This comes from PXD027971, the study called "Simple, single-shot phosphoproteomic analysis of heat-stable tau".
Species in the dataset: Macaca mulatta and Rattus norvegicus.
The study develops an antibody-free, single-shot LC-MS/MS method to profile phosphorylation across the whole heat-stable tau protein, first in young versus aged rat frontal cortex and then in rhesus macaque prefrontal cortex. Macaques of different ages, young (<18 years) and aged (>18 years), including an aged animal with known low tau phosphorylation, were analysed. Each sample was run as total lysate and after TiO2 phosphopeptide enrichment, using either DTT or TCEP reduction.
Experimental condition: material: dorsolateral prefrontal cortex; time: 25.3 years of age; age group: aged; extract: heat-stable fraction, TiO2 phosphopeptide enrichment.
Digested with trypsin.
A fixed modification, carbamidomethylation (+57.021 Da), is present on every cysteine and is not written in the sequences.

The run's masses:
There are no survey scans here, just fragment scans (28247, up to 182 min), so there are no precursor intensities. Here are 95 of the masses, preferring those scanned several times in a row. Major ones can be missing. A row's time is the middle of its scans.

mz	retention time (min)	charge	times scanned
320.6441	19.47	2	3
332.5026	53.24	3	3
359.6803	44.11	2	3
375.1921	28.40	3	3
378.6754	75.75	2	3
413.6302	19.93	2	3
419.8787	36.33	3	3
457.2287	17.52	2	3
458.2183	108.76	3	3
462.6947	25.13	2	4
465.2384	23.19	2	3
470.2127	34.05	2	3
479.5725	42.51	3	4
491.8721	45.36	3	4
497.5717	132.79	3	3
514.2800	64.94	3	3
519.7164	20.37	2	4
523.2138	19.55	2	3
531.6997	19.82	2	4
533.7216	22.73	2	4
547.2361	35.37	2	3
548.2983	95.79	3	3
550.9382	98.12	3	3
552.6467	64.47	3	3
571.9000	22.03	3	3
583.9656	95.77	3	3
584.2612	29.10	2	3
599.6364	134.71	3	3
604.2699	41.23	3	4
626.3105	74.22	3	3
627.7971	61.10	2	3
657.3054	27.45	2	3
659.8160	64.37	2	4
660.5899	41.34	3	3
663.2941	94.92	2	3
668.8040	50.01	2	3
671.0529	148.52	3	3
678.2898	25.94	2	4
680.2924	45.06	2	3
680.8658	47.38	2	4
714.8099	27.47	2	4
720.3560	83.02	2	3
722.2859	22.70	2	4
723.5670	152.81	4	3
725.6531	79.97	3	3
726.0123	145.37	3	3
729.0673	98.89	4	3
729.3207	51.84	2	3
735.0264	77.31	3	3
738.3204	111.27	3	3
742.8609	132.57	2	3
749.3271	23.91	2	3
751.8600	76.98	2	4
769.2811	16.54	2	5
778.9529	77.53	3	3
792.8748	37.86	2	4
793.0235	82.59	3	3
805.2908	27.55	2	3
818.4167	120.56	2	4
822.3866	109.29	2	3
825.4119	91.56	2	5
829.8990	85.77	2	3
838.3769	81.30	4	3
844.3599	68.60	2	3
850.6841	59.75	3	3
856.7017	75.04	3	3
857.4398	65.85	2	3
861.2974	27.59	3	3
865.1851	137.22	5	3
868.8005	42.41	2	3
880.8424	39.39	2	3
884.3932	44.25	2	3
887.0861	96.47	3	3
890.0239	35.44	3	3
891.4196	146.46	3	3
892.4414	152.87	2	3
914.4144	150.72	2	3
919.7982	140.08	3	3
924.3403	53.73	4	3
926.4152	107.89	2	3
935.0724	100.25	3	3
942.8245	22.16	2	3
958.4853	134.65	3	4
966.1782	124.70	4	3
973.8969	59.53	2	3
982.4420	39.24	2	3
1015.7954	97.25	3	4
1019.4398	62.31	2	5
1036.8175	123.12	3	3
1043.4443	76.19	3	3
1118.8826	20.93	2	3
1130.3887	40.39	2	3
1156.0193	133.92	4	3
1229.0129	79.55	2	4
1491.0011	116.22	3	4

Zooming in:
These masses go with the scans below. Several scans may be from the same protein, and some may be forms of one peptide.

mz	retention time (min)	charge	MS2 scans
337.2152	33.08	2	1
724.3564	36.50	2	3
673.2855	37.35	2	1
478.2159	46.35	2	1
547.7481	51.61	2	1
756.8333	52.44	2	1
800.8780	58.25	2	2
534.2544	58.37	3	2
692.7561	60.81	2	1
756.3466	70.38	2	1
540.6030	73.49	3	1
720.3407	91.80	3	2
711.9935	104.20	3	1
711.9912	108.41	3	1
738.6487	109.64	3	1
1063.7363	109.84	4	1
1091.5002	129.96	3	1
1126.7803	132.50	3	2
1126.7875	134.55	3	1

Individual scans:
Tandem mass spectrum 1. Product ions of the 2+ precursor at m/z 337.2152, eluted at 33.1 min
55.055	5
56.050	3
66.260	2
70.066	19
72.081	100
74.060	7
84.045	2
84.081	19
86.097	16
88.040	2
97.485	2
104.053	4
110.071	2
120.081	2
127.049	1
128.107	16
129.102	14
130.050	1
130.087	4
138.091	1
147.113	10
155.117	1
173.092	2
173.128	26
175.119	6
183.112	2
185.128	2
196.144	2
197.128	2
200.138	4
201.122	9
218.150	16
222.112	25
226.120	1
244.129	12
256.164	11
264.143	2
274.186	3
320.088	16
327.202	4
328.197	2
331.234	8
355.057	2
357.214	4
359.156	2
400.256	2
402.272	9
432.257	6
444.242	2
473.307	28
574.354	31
Fragment matches:
84.081 → immonium K-17
86.097 → immonium L/I
129.102 → y1-18
130.087 → y1-17
147.113 → y1
173.128 → a2
183.112 → b2-18
200.138 → y2-18
201.122 → b2
218.150 → y2
256.164 → LAA internal
327.202 → AALA internal
331.234 → y3
402.272 → y4
473.307 → y5
Top hit: SLAALAK (strong)
Protein: Large ribosomal subunit protein bL20m (Mrpl20, A6IUS6, Rattus norvegicus)

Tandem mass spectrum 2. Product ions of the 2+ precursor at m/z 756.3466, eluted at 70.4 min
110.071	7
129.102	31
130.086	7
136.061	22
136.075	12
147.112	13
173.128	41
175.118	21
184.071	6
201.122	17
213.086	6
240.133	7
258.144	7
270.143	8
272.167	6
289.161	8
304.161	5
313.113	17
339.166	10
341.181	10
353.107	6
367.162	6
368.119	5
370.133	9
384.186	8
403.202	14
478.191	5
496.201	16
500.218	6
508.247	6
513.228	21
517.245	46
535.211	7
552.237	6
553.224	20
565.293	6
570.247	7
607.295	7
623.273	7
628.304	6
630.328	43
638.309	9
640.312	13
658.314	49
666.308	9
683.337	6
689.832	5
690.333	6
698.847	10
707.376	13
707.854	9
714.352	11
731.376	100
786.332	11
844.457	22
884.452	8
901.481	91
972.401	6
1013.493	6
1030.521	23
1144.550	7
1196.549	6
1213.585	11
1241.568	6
Fragment matches:
173.128 → a2
175.118 → y1
201.122 → b2
270.143 → b3-98
289.161 → y2
368.119 → b3
384.186 → b4-98
403.202 → y3
500.218 → y4-17
513.228 → b5-98
517.245 → y4
570.247 → b6-98
607.295 → y11-98^2
630.328 → y5
683.337 → b7-98
714.352 → y6-17
731.376 → y6
844.457 → y7
884.452 → y8-17
901.481 → y8
1013.493 → y9-17
1030.521 → y9
1213.585 → y11-98
Top hit: SIS(+79.97)NEGLTLNNNR (very strong)
Protein: Calmodulin regulated spectrin associated protein family member 2 (CAMSAP2, F6VME1)

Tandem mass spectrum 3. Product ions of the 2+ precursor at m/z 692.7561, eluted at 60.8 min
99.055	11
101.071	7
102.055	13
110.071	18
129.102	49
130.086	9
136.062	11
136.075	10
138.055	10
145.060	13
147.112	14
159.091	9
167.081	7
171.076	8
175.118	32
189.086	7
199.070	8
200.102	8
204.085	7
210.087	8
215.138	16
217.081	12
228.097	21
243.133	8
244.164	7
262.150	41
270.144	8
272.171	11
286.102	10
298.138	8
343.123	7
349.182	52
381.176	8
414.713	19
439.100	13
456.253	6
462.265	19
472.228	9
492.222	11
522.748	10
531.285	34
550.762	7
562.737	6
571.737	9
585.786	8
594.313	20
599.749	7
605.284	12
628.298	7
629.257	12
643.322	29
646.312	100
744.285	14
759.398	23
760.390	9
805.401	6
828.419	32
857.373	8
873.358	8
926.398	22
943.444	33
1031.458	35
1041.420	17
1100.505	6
Fragment matches:
145.060 → b2
171.076 → ST-18 internal
175.118 → y1
189.086 → ST internal
199.070 → TD-18 internal
217.081 → TD internal
228.097 → b3-18
262.150 → y2
343.123 → b4-18
349.182 → y3
462.265 → y4
531.285 → y5-98
571.737 → y10-98^2
629.257 → y5
646.312 → y6-98
744.285 → y6
759.398 → y7-98
857.373 → y7
926.398 → y8-98
1041.420 → y9-98
Top hit: GSTDS(+79.97)LDS(+79.97)LSSR (strong)
Protein: Neurabin-1 (PPP1R9A, F7H7K4)

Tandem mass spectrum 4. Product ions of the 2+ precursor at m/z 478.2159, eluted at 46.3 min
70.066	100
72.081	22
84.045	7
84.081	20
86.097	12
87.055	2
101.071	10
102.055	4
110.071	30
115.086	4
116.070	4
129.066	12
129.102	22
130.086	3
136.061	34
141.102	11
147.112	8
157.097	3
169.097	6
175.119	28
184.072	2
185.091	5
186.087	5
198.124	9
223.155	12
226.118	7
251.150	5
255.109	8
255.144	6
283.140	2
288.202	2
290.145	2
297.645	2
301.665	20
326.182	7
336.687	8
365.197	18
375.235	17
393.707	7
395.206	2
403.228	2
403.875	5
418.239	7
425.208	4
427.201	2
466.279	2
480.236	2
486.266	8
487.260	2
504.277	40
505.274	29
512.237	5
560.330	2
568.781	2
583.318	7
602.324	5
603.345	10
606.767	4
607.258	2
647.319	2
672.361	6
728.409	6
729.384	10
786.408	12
Fragment matches:
72.081 → immonium V
84.045 → immonium E-18
86.097 → immonium L/I
101.071 → a2
102.055 → immonium E
129.066 → b2
175.119 → y1
186.087 → b3
255.109 → b4-98
288.202 → y2
336.687 → y6-98^2
365.197 → y7-98^2
375.235 → y3
393.707 → y8-98^2
486.266 → y4-18
504.277 → y4
603.345 → y5
672.361 → y6-98
729.384 → y7-98
786.408 → y8-98
Top hit: AGGS(+79.97)VESLR (very strong)
Protein: SAM and SH3 domain-containing protein 1 (SASH1, A0A1D5R674)

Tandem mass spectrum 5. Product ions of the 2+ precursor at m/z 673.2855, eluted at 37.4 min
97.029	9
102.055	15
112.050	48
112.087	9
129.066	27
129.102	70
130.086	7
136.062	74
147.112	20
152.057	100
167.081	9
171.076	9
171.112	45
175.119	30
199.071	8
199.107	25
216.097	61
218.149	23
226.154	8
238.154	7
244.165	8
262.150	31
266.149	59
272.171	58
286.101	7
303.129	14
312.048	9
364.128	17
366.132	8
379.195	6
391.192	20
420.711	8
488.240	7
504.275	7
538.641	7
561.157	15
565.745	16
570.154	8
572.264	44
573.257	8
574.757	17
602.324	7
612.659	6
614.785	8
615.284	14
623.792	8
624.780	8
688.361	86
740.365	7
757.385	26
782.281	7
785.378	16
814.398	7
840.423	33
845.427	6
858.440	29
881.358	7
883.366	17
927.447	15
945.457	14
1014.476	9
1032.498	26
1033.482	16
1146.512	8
Fragment matches:
102.055 → immonium E
112.087 → immonium R-17
175.119 → y1
199.071 → b2-17
216.097 → b2
262.150 → y2
286.101 → b3-17
303.129 → b3
379.195 → y7-98^2
391.192 → y3
504.275 → y4
688.361 → y6
757.385 → y7-98
945.457 → y9-98
1032.498 → y10-98
Top hit: TNSSTS(+79.97)PSLESR (very strong)
Protein: APC regulator of WNT signaling pathway 2 (Apc2, A0ABK0LAD0, Rattus norvegicus)

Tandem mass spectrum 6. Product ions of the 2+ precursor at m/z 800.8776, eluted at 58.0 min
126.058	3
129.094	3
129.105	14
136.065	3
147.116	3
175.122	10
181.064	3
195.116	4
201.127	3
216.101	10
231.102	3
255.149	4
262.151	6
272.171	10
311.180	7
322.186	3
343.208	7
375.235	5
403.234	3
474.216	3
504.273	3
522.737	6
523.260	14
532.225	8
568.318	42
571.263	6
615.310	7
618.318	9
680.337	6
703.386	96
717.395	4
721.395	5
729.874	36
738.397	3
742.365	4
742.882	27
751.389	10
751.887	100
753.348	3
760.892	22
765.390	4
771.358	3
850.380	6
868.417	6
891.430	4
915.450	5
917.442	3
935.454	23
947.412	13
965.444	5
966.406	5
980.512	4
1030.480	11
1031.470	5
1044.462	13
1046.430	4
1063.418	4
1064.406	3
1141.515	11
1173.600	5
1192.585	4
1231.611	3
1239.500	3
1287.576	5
Fragment matches:
272.171 → y2
311.180 → b3
343.208 → y3
523.260 → b5
568.318 → y6
738.397 → y8-98
751.887 → p-98^2
765.390 → b7
935.454 → b9-98
980.512 → y10-98
1192.585 → y12-98
1231.611 → b13-98
Top hit: GPRPDLETS(+79.97)PGAAPR (strong) / GPRPDLET(+79.97)SPGAAPR (very weak)
Protein: Capping protein, Arp2/3 and myosin-I linker protein 2 (CARMIL2, A0A1D5QSG7)

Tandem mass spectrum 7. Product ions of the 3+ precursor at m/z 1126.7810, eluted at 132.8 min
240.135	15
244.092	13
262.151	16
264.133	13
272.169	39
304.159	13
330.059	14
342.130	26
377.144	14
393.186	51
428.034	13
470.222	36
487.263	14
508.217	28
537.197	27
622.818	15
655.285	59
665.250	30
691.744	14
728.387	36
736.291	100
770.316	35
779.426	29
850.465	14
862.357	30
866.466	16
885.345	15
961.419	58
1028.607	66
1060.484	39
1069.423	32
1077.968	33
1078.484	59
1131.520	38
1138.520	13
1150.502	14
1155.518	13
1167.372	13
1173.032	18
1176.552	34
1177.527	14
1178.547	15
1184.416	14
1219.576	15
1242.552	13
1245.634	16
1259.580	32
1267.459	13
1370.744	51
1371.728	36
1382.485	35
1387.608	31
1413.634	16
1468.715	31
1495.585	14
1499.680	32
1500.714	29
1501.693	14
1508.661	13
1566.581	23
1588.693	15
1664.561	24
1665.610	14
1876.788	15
Fragment matches:
262.151 → y2
342.130 → PDE internal
377.144 → b4-18
393.186 → y3
470.222 → PDEK internal
508.217 → y4
655.285 → y5
770.316 → y6
885.345 → y7
1167.372 → y9
1184.416 → y10-98
1387.608 → b13-17
1499.680 → b14-18
1500.714 → b14-17
1664.561 → y14-98
Top hit: GYSSLDQSPDEKPLVALDT(+79.97)DS(+79.97)DDDFDMSR (weak) / GYSSLDQS(+79.97)PDEKPLVALDTDS(+79.97)DDDFDMSR (very weak) / GYSS(+79.97)LDQSPDEKPLVALDTDS(+79.97)DDDFDMSR (very weak) / GYS(+79.97)SLDQSPDEKPLVALDTDS(+79.97)DDDFDMSR (very weak)
Protein: Family with sequence similarity 219 member A (FAM219A, F7HCD2)

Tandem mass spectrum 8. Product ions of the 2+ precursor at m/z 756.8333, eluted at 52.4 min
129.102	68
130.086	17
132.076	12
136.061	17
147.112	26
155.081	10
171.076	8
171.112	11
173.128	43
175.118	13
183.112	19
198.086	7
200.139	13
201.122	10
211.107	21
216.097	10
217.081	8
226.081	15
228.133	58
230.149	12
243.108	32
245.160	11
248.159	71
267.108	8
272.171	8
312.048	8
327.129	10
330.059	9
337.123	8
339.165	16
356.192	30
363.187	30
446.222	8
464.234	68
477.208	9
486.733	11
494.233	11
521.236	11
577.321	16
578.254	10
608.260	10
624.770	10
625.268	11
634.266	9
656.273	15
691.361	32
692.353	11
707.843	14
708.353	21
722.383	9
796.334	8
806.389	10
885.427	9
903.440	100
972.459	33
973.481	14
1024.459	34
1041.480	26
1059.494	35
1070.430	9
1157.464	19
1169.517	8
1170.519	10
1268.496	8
Fragment matches:
129.102 → y1-18
130.086 → y1-17
147.112 → y1
198.086 → QS-18 internal
200.139 → a2
211.107 → b2-17
216.097 → QS internal
217.081 → TD internal
228.133 → b2
230.149 → y2-18
243.108 → NQ internal
248.159 → y2
327.129 → PDN internal
339.165 → b3-17
356.192 → b3
363.187 → y3
446.222 → y4-18
464.234 → y4
486.733 → y9-98^2
577.321 → y5
634.266 → y11-18^2
691.361 → y6
707.843 → p-98^2
806.389 → y7
885.427 → y8-18
903.440 → y8
972.459 → y9-98
1059.494 → y10-98
1070.430 → y9
1157.464 → y10
1268.496 → y11-17
Top hit: LNQSS(+79.97)PDNITDTK (very strong)
Protein: Calmodulin regulated spectrin associated protein family member 2 (CAMSAP2, F6VME1)

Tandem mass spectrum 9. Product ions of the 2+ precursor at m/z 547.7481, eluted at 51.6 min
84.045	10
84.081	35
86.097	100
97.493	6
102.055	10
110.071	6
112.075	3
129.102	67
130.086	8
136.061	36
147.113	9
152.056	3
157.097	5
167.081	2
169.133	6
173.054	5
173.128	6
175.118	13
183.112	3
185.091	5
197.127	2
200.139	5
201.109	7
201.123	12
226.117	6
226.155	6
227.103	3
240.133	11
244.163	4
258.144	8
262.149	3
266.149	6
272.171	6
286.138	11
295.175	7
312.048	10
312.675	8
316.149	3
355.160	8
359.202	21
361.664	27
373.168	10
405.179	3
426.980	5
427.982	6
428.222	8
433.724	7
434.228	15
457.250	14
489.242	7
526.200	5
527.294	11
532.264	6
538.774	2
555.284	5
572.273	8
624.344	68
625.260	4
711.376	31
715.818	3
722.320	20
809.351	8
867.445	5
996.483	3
Fragment matches:
86.097 → immonium L/I
157.097 → SP-28 internal
167.081 → SP-18 internal
169.133 → PV-28 internal
173.054 → DG internal
175.118 → y1
185.091 → SP internal
197.127 → PV internal
201.123 → a2
258.144 → a3
272.171 → y2
286.138 → b3
312.675 → y6-98^2
355.160 → b4-18
359.202 → y3
361.664 → y6^2
373.168 → b4
405.179 → y7^2
428.222 → y4-98
526.200 → y4
527.294 → y5-98
624.344 → y6-98
711.376 → y7-98
722.320 → y6
809.351 → y7
Top hit: LDGSPVS(+79.97)SPR (strong)
Protein: Zinc finger C3H1 domain-containing protein (ZFC3H1, G7N7N4)

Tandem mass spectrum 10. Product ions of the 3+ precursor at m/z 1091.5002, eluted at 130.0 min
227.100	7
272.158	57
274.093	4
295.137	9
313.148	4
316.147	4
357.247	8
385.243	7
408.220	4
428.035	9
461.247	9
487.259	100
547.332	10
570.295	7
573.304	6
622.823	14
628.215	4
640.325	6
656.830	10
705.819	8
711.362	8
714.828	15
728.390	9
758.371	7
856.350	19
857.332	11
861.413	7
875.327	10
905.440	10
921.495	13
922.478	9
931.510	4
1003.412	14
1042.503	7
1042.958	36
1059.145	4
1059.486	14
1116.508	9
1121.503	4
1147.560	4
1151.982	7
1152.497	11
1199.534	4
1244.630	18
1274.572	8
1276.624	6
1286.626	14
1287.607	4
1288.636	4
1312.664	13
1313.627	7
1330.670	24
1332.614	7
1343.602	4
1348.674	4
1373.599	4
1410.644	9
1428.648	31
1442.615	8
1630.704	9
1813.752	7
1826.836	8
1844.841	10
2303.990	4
Fragment matches:
272.158 → b3
313.148 → TPGG internal
316.147 → ISD internal
357.247 → a4
385.243 → b4
487.259 → y5
570.295 → y6-98
573.304 → PGGTLF internal
640.325 → b7-18
705.819 → y14-18^2
711.362 → b8-18
714.828 → y14^2
758.371 → y8-98
856.350 → y8
905.440 → y9-98
1003.412 → y9
1116.508 → y10
1151.982 → y21^2
1199.534 → y11-18
1274.572 → y12
1330.670 → y14-98
1343.602 → y25^2
1410.644 → y14-18
1428.648 → y14
1826.836 → b17-18
1844.841 → b17
Top hit: TVAISDAAQLPHDYCTTPGGTLFSTT(+79.97)PGGTR (moderate) / TVAISDAAQLPHDYCTTPGGTLFS(+79.97)TTPGGTR (very weak)
Protein: Eukaryotic translation initiation factor 4E-binding protein 2 (EIF4EBP2, F7FDD1)

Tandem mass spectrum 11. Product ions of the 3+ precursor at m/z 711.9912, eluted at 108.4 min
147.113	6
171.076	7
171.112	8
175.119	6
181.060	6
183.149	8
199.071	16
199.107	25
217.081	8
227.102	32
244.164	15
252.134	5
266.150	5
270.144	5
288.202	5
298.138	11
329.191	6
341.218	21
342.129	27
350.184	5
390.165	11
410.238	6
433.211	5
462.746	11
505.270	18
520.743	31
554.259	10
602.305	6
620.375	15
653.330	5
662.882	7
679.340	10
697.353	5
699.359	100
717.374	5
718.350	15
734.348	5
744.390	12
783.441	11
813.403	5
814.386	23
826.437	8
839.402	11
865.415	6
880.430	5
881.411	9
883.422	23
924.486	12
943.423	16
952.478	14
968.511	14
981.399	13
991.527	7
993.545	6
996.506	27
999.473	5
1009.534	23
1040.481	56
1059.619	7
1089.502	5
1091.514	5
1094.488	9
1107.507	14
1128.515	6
Fragment matches:
171.076 → b2-98
171.112 → LG internal
175.119 → y1
199.107 → PE-28 internal
227.102 → PE internal
329.191 → y3
342.129 → PED internal
350.184 → y6^2
520.743 → y9^2
602.305 → y5
653.330 → y12-18^2
679.340 → p-98^3
699.359 → y6
814.386 → y7
883.422 → b9-98
943.423 → y8
981.399 → b9
996.506 → b10-98
1040.481 → y9
1094.488 → b10
Top hit: TS(+79.97)PSRDSLGLPEDPCLGPR (moderate) / TSPSRDS(+79.97)LGLPEDPCLGPR (very weak) / T(+79.97)SPSRDSLGLPEDPCLGPR (very weak) / TSPS(+79.97)RDSLGLPEDPCLGPR (very weak)
Protein: Capping protein, Arp2/3 and myosin-I linker protein 2 (CARMIL2, A0A1D5QSG7)

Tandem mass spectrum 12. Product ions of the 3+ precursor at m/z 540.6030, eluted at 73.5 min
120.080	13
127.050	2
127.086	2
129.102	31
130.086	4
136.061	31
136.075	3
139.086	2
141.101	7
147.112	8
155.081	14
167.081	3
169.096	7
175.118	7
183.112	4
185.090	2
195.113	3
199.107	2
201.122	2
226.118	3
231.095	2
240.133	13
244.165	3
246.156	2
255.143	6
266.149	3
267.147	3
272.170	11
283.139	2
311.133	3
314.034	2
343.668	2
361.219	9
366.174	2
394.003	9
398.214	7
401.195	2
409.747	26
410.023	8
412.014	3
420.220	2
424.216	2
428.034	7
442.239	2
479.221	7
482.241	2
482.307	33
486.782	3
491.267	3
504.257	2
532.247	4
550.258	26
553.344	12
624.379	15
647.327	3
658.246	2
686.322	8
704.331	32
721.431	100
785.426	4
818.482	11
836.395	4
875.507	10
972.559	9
Fragment matches:
127.050 → b2-98
127.086 → PG-28 internal
141.101 → PA-28 internal
155.081 → PG internal
167.081 → PS-18 internal
169.096 → PA internal
175.118 → y1
185.090 → PS internal
195.113 → PP internal
226.118 → APG internal
240.133 → PAA internal
255.143 → y2-17
266.149 → PPA internal
272.170 → y2
311.133 → b4-98
361.219 → y7^2
409.747 → y8^2
420.220 → PGPPA internal
424.216 → PSPAA internal
479.221 → b6-98
482.307 → y4
486.782 → y10^2
550.258 → b7-98
553.344 → y5
624.379 → y6
704.331 → b9-98
721.431 → y7
818.482 → y8
875.507 → y9
972.559 → y10
Top hit: GS(+79.97)PSPAAPGPPAAPLPR (weak) / GSPS(+79.97)PAAPGPPAAPLPR (weak)
Protein: Capping protein, Arp2/3 and myosin-I linker protein 2 (CARMIL2, A0A1D5QSG7)

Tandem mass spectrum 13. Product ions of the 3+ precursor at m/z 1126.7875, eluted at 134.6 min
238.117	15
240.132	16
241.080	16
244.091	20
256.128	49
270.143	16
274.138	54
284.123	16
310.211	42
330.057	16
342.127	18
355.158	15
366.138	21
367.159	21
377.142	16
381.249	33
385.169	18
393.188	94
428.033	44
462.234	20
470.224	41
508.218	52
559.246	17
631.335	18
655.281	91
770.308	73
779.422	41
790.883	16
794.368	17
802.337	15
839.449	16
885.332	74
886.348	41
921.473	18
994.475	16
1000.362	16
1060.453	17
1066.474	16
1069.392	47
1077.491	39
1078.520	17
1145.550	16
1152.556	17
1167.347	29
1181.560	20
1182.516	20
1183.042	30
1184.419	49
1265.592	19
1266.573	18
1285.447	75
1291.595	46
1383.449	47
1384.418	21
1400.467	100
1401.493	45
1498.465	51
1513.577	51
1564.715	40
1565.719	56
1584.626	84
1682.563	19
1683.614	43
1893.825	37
Fragment matches:
244.091 → DQ internal
310.211 → PLV internal
342.127 → PDE internal
377.142 → b4-18
381.249 → PLVA internal
393.188 → y3
470.224 → PDEK internal
508.218 → y4
655.281 → y5
770.308 → y6
885.332 → y7
1000.362 → y8
1060.453 → y18^2
1069.392 → y9-98
1167.347 → y9
1184.419 → y10-98
1285.447 → y11-98
1383.449 → y11
1400.467 → y12-98
1498.465 → y12
1513.577 → y13-98
1584.626 → y14-98
1682.563 → y14
1893.825 → y17-98
Top hit: GYSSLDQS(+79.97)PDEKPLVALDTDS(+79.97)DDDFDMSR (weak) / GYSS(+79.97)LDQSPDEKPLVALDTDS(+79.97)DDDFDMSR (very weak) / GYS(+79.97)SLDQSPDEKPLVALDTDS(+79.97)DDDFDMSR (very weak)
Protein: Family with sequence similarity 219 member A (FAM219A, F7HCD2)

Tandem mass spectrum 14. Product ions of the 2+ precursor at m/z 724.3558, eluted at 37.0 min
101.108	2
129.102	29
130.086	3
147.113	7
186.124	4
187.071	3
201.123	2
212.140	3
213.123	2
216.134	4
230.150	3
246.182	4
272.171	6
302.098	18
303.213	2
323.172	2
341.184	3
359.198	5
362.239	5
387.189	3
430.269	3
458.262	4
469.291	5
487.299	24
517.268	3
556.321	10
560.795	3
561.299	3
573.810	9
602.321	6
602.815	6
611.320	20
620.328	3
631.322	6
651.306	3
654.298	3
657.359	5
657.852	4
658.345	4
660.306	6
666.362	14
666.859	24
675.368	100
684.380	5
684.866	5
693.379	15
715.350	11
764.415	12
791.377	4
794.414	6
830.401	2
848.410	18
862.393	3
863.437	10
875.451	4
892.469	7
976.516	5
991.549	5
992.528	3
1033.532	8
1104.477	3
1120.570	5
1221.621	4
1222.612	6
Fragment matches: -
Top hit: unidentified

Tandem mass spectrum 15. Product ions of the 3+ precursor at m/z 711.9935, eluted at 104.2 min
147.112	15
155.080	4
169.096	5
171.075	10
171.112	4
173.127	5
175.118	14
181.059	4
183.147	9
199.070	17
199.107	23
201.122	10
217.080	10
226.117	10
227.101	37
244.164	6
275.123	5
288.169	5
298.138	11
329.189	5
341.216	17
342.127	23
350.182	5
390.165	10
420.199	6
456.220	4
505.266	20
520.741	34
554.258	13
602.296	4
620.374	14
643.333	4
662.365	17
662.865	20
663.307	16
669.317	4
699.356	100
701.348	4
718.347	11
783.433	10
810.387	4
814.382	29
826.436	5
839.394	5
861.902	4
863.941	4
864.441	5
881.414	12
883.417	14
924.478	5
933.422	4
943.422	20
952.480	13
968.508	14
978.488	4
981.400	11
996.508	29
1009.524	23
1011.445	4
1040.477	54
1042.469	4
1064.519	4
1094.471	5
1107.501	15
Fragment matches:
155.080 → GP internal
171.075 → b2-98
171.112 → LG internal
173.127 → SL-28 internal
175.118 → y1
199.107 → PE-28 internal
201.122 → SL internal
227.101 → PE internal
329.189 → y3
342.127 → PED internal
350.182 → y6^2
456.220 → PSRD internal
520.741 → y9^2
602.296 → y5
669.317 → b13-98^2
699.356 → y6
814.382 → y7
883.417 → b9-98
943.422 → y8
981.400 → b9
996.508 → b10-98
1040.477 → y9
1094.471 → b10
Top hit: TS(+79.97)PSRDSLGLPEDPCLGPR (moderate) / T(+79.97)SPSRDSLGLPEDPCLGPR (very weak) / TSPSRDS(+79.97)LGLPEDPCLGPR (very weak)
Protein: Capping protein, Arp2/3 and myosin-I linker protein 2 (CARMIL2, A0A1D5QSG7)

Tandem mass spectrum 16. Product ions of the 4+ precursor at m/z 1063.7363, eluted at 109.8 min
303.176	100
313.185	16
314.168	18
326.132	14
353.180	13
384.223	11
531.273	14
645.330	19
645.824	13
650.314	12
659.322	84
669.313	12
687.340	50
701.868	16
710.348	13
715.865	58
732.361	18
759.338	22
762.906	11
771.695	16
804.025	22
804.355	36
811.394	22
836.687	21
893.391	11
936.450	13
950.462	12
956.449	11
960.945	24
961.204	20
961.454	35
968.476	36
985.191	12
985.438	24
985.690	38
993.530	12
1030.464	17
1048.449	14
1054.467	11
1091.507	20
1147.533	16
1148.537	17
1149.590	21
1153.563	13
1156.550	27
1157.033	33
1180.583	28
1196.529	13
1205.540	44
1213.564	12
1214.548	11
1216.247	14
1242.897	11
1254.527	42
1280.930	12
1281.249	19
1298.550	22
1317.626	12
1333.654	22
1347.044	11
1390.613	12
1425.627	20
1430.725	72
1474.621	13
Fragment matches:
303.176 → y2
314.168 → b3
353.180 → APPS internal
650.314 → PPQPTE internal
687.340 → y6
710.348 → y13-98^2
759.338 → y13^2
836.687 → y22^3
950.462 → y9-18
968.476 → y9
985.191 → y37^4
985.438 → y37^4+i
985.690 → y37^4+2i
1157.033 → y21-98^2
1205.540 → y22-98^2
1254.527 → y22^2
1280.930 → y36^3
Top hit: LEAPPSPSLGSGLGTEHLPPQPTESSS(+79.97)PERS(+79.97)PPSPATDQR picked at isotope +1 (very weak) / LEAPPSPSLGSGLGTEHLPPQPTESSS(+79.97)PERSPPS(+79.97)PATDQR picked at isotope +1 (very weak) / LEAPPSPSLGSGLGTEHLPPQPTES(+79.97)SSPERS(+79.97)PPSPATDQR picked at isotope +1 (very weak) / LEAPPSPSLGSGLGTEHLPPQPT(+79.97)ESSSPERS(+79.97)PPSPATDQR picked at isotope +1 (very weak)
Protein: Capping protein, Arp2/3 and myosin-I linker protein 2 (CARMIL2, A0A1D5QSG7), if the peptide is right

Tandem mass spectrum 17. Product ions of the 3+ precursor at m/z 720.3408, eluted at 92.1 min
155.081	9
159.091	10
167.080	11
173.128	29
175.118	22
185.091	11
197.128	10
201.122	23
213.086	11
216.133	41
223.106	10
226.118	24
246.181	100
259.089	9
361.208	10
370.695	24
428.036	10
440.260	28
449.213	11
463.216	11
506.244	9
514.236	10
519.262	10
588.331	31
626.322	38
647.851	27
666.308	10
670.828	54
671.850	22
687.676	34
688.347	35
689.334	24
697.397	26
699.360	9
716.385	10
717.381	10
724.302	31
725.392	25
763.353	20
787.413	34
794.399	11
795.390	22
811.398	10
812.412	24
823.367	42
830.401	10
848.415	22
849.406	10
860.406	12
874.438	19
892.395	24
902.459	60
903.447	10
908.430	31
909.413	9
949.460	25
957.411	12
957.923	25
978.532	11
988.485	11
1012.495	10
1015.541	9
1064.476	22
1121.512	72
Fragment matches:
216.133 → SK internal
246.181 → y2
361.208 → y3
440.260 → b4-98
588.331 → y5
626.322 → b6-98
687.676 → p-98^3
699.360 → y6-18
717.381 → y6
724.302 → b6
725.392 → b7-98
811.398 → y15^2
812.412 → b8-98
823.367 → b7
830.401 → y7-18
848.415 → y7
892.395 → b8-18
908.430 → b17-98^2
949.460 → y8
957.411 → b17^2
1064.476 → y9
1121.512 → y10
Top hit: RTS(+79.97)LGEVSKGDTMENLDVK (moderate) / RT(+79.97)SLGEVSKGDTMENLDVK (very weak)
Protein: Neurabin-1 (PPP1R9A, F7H7K4)

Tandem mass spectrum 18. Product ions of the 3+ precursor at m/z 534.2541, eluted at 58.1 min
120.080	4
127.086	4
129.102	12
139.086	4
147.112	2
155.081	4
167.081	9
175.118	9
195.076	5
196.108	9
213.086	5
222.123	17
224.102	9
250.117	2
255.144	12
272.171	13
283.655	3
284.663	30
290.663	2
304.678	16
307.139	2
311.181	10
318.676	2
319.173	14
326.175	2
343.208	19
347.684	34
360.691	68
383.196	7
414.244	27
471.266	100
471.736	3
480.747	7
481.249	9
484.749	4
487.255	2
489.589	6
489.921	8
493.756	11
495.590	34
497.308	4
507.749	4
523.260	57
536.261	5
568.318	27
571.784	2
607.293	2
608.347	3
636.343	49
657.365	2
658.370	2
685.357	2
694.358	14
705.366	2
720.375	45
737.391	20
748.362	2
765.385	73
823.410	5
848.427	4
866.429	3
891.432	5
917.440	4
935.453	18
The same neutral mass as scan 6, at another charge and at about the same time. Recurring here: scan 6's b3, b5, b7, y2, y3 and y6.
Fragment matches:
127.086 → a2
155.081 → b2
175.118 → y1
196.108 → b4-17^2
213.086 → PD internal
255.144 → y2-17
272.171 → y2
284.663 → y6^2
311.181 → b3
318.676 → b6^2
319.173 → y7-98^2
343.208 → y3
383.196 → b7^2
414.244 → y4
471.266 → y5
523.260 → b5
568.318 → y6
608.347 → a6
636.343 → b6
737.391 → a7
748.362 → b7-17
765.385 → b7
848.427 → b8-18
866.429 → b8
935.453 → b9-98
Top hit: GPRPDLETS(+79.97)PGAAPR (very strong)
Protein: Capping protein, Arp2/3 and myosin-I linker protein 2 (CARMIL2, A0A1D5QSG7)

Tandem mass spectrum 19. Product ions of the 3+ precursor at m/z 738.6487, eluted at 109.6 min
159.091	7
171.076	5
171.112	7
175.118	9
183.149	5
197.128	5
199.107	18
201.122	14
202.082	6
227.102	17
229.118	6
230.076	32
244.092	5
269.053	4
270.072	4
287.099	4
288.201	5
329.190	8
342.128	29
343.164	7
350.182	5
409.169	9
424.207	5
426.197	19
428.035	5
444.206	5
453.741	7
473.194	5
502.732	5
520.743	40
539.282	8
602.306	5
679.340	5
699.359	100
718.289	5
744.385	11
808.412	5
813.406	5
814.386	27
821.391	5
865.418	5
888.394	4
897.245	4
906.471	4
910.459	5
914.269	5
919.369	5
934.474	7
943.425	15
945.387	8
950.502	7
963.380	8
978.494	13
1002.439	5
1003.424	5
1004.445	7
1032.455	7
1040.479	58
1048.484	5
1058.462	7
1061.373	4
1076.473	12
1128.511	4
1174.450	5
Fragment matches:
171.076 → b2-98
171.112 → LG internal
175.118 → y1
199.107 → PE-28 internal
227.102 → PE internal
269.053 → b2
329.190 → y3
342.128 → PED internal
350.182 → y6^2
520.743 → y9^2
602.306 → y5
699.359 → y6
814.386 → y7
943.425 → y8
1040.479 → y9
1061.373 → b9
1076.473 → b10-98
1174.450 → b10
Top hit: TS(+79.97)PSRDS(+79.97)LGLPEDPCLGPR (weak) / TS(+79.97)PS(+79.97)RDSLGLPEDPCLGPR (very weak) / T(+79.97)SPSRDS(+79.97)LGLPEDPCLGPR (very weak)
Protein: Capping protein, Arp2/3 and myosin-I linker protein 2 (CARMIL2, A0A1D5QSG7)

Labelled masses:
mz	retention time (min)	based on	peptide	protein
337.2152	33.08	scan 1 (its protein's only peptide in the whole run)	SLAALAK	Mrpl20 (rests on one peptide)
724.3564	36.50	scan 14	unknown	-
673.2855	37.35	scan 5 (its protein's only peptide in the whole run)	TNSSTS(+79.97)PSLESR	Apc2 (rests on one peptide)
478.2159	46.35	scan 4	AGGS(+79.97)VESLR	SASH1
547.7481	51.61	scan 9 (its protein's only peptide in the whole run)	LDGSPVS(+79.97)SPR	ZFC3H1 (rests on one peptide)
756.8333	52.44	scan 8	LNQSS(+79.97)PDNITDTK	CAMSAP2
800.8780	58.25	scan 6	GPRPDLETS(+79.97)PGAAPR (site uncertain)	CARMIL2
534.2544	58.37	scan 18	GPRPDLETS(+79.97)PGAAPR	CARMIL2
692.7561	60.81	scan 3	GSTDS(+79.97)LDS(+79.97)LSSR	PPP1R9A
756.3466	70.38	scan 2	SIS(+79.97)NEGLTLNNNR	CAMSAP2
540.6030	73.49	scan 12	GS(+79.97)PSPAAPGPPAAPLPR (site uncertain)	CARMIL2
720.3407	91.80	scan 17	RTS(+79.97)LGEVSKGDTMENLDVK (site uncertain)	PPP1R9A
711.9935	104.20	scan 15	TS(+79.97)PSRDSLGLPEDPCLGPR (site uncertain)	CARMIL2
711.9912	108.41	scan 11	TS(+79.97)PSRDSLGLPEDPCLGPR (site uncertain)	CARMIL2
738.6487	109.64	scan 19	TS(+79.97)PSRDS(+79.97)LGLPEDPCLGPR (site uncertain)	CARMIL2
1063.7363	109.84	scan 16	LEAPPSPSLGSGLGTEHLPPQPTESSS(+79.97)PERS(+79.97)PPSPATDQR picked at isotope +1 (only a guess)	CARMIL2, if the peptide is right
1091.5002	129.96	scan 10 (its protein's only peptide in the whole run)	TVAISDAAQLPHDYCTTPGGTLFSTT(+79.97)PGGTR (site uncertain)	EIF4EBP2 (rests on one peptide)
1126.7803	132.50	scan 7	GYSSLDQSPDEKPLVALDT(+79.97)DS(+79.97)DDDFDMSR (site uncertain)	FAM219A
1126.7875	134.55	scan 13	GYSSLDQS(+79.97)PDEKPLVALDTDS(+79.97)DDDFDMSR (site uncertain)	FAM219A

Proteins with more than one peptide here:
- Scans 2 and 8: 2 peptides of Calmodulin regulated spectrin associated protein family member 2 (CAMSAP2, F6VME1). These scans cover residues 462-474 and 595-607 of its 1489 residues.
- Scans 3 and 17: 2 peptides of Neurabin-1 (PPP1R9A, F7H7K4). These scans cover residues 183-194 and 860-878 of its 1371 residues.
- Scans 6, 11, 12, 15, 18 and 19: 3 peptides of Capping protein, Arp2/3 and myosin-I linker protein 2 (CARMIL2, A0A1D5QSG7). These scans cover residues 991-1007, 1113-1127 and 1326-1344 of its 1436 residues. Scan 16 may belong here too.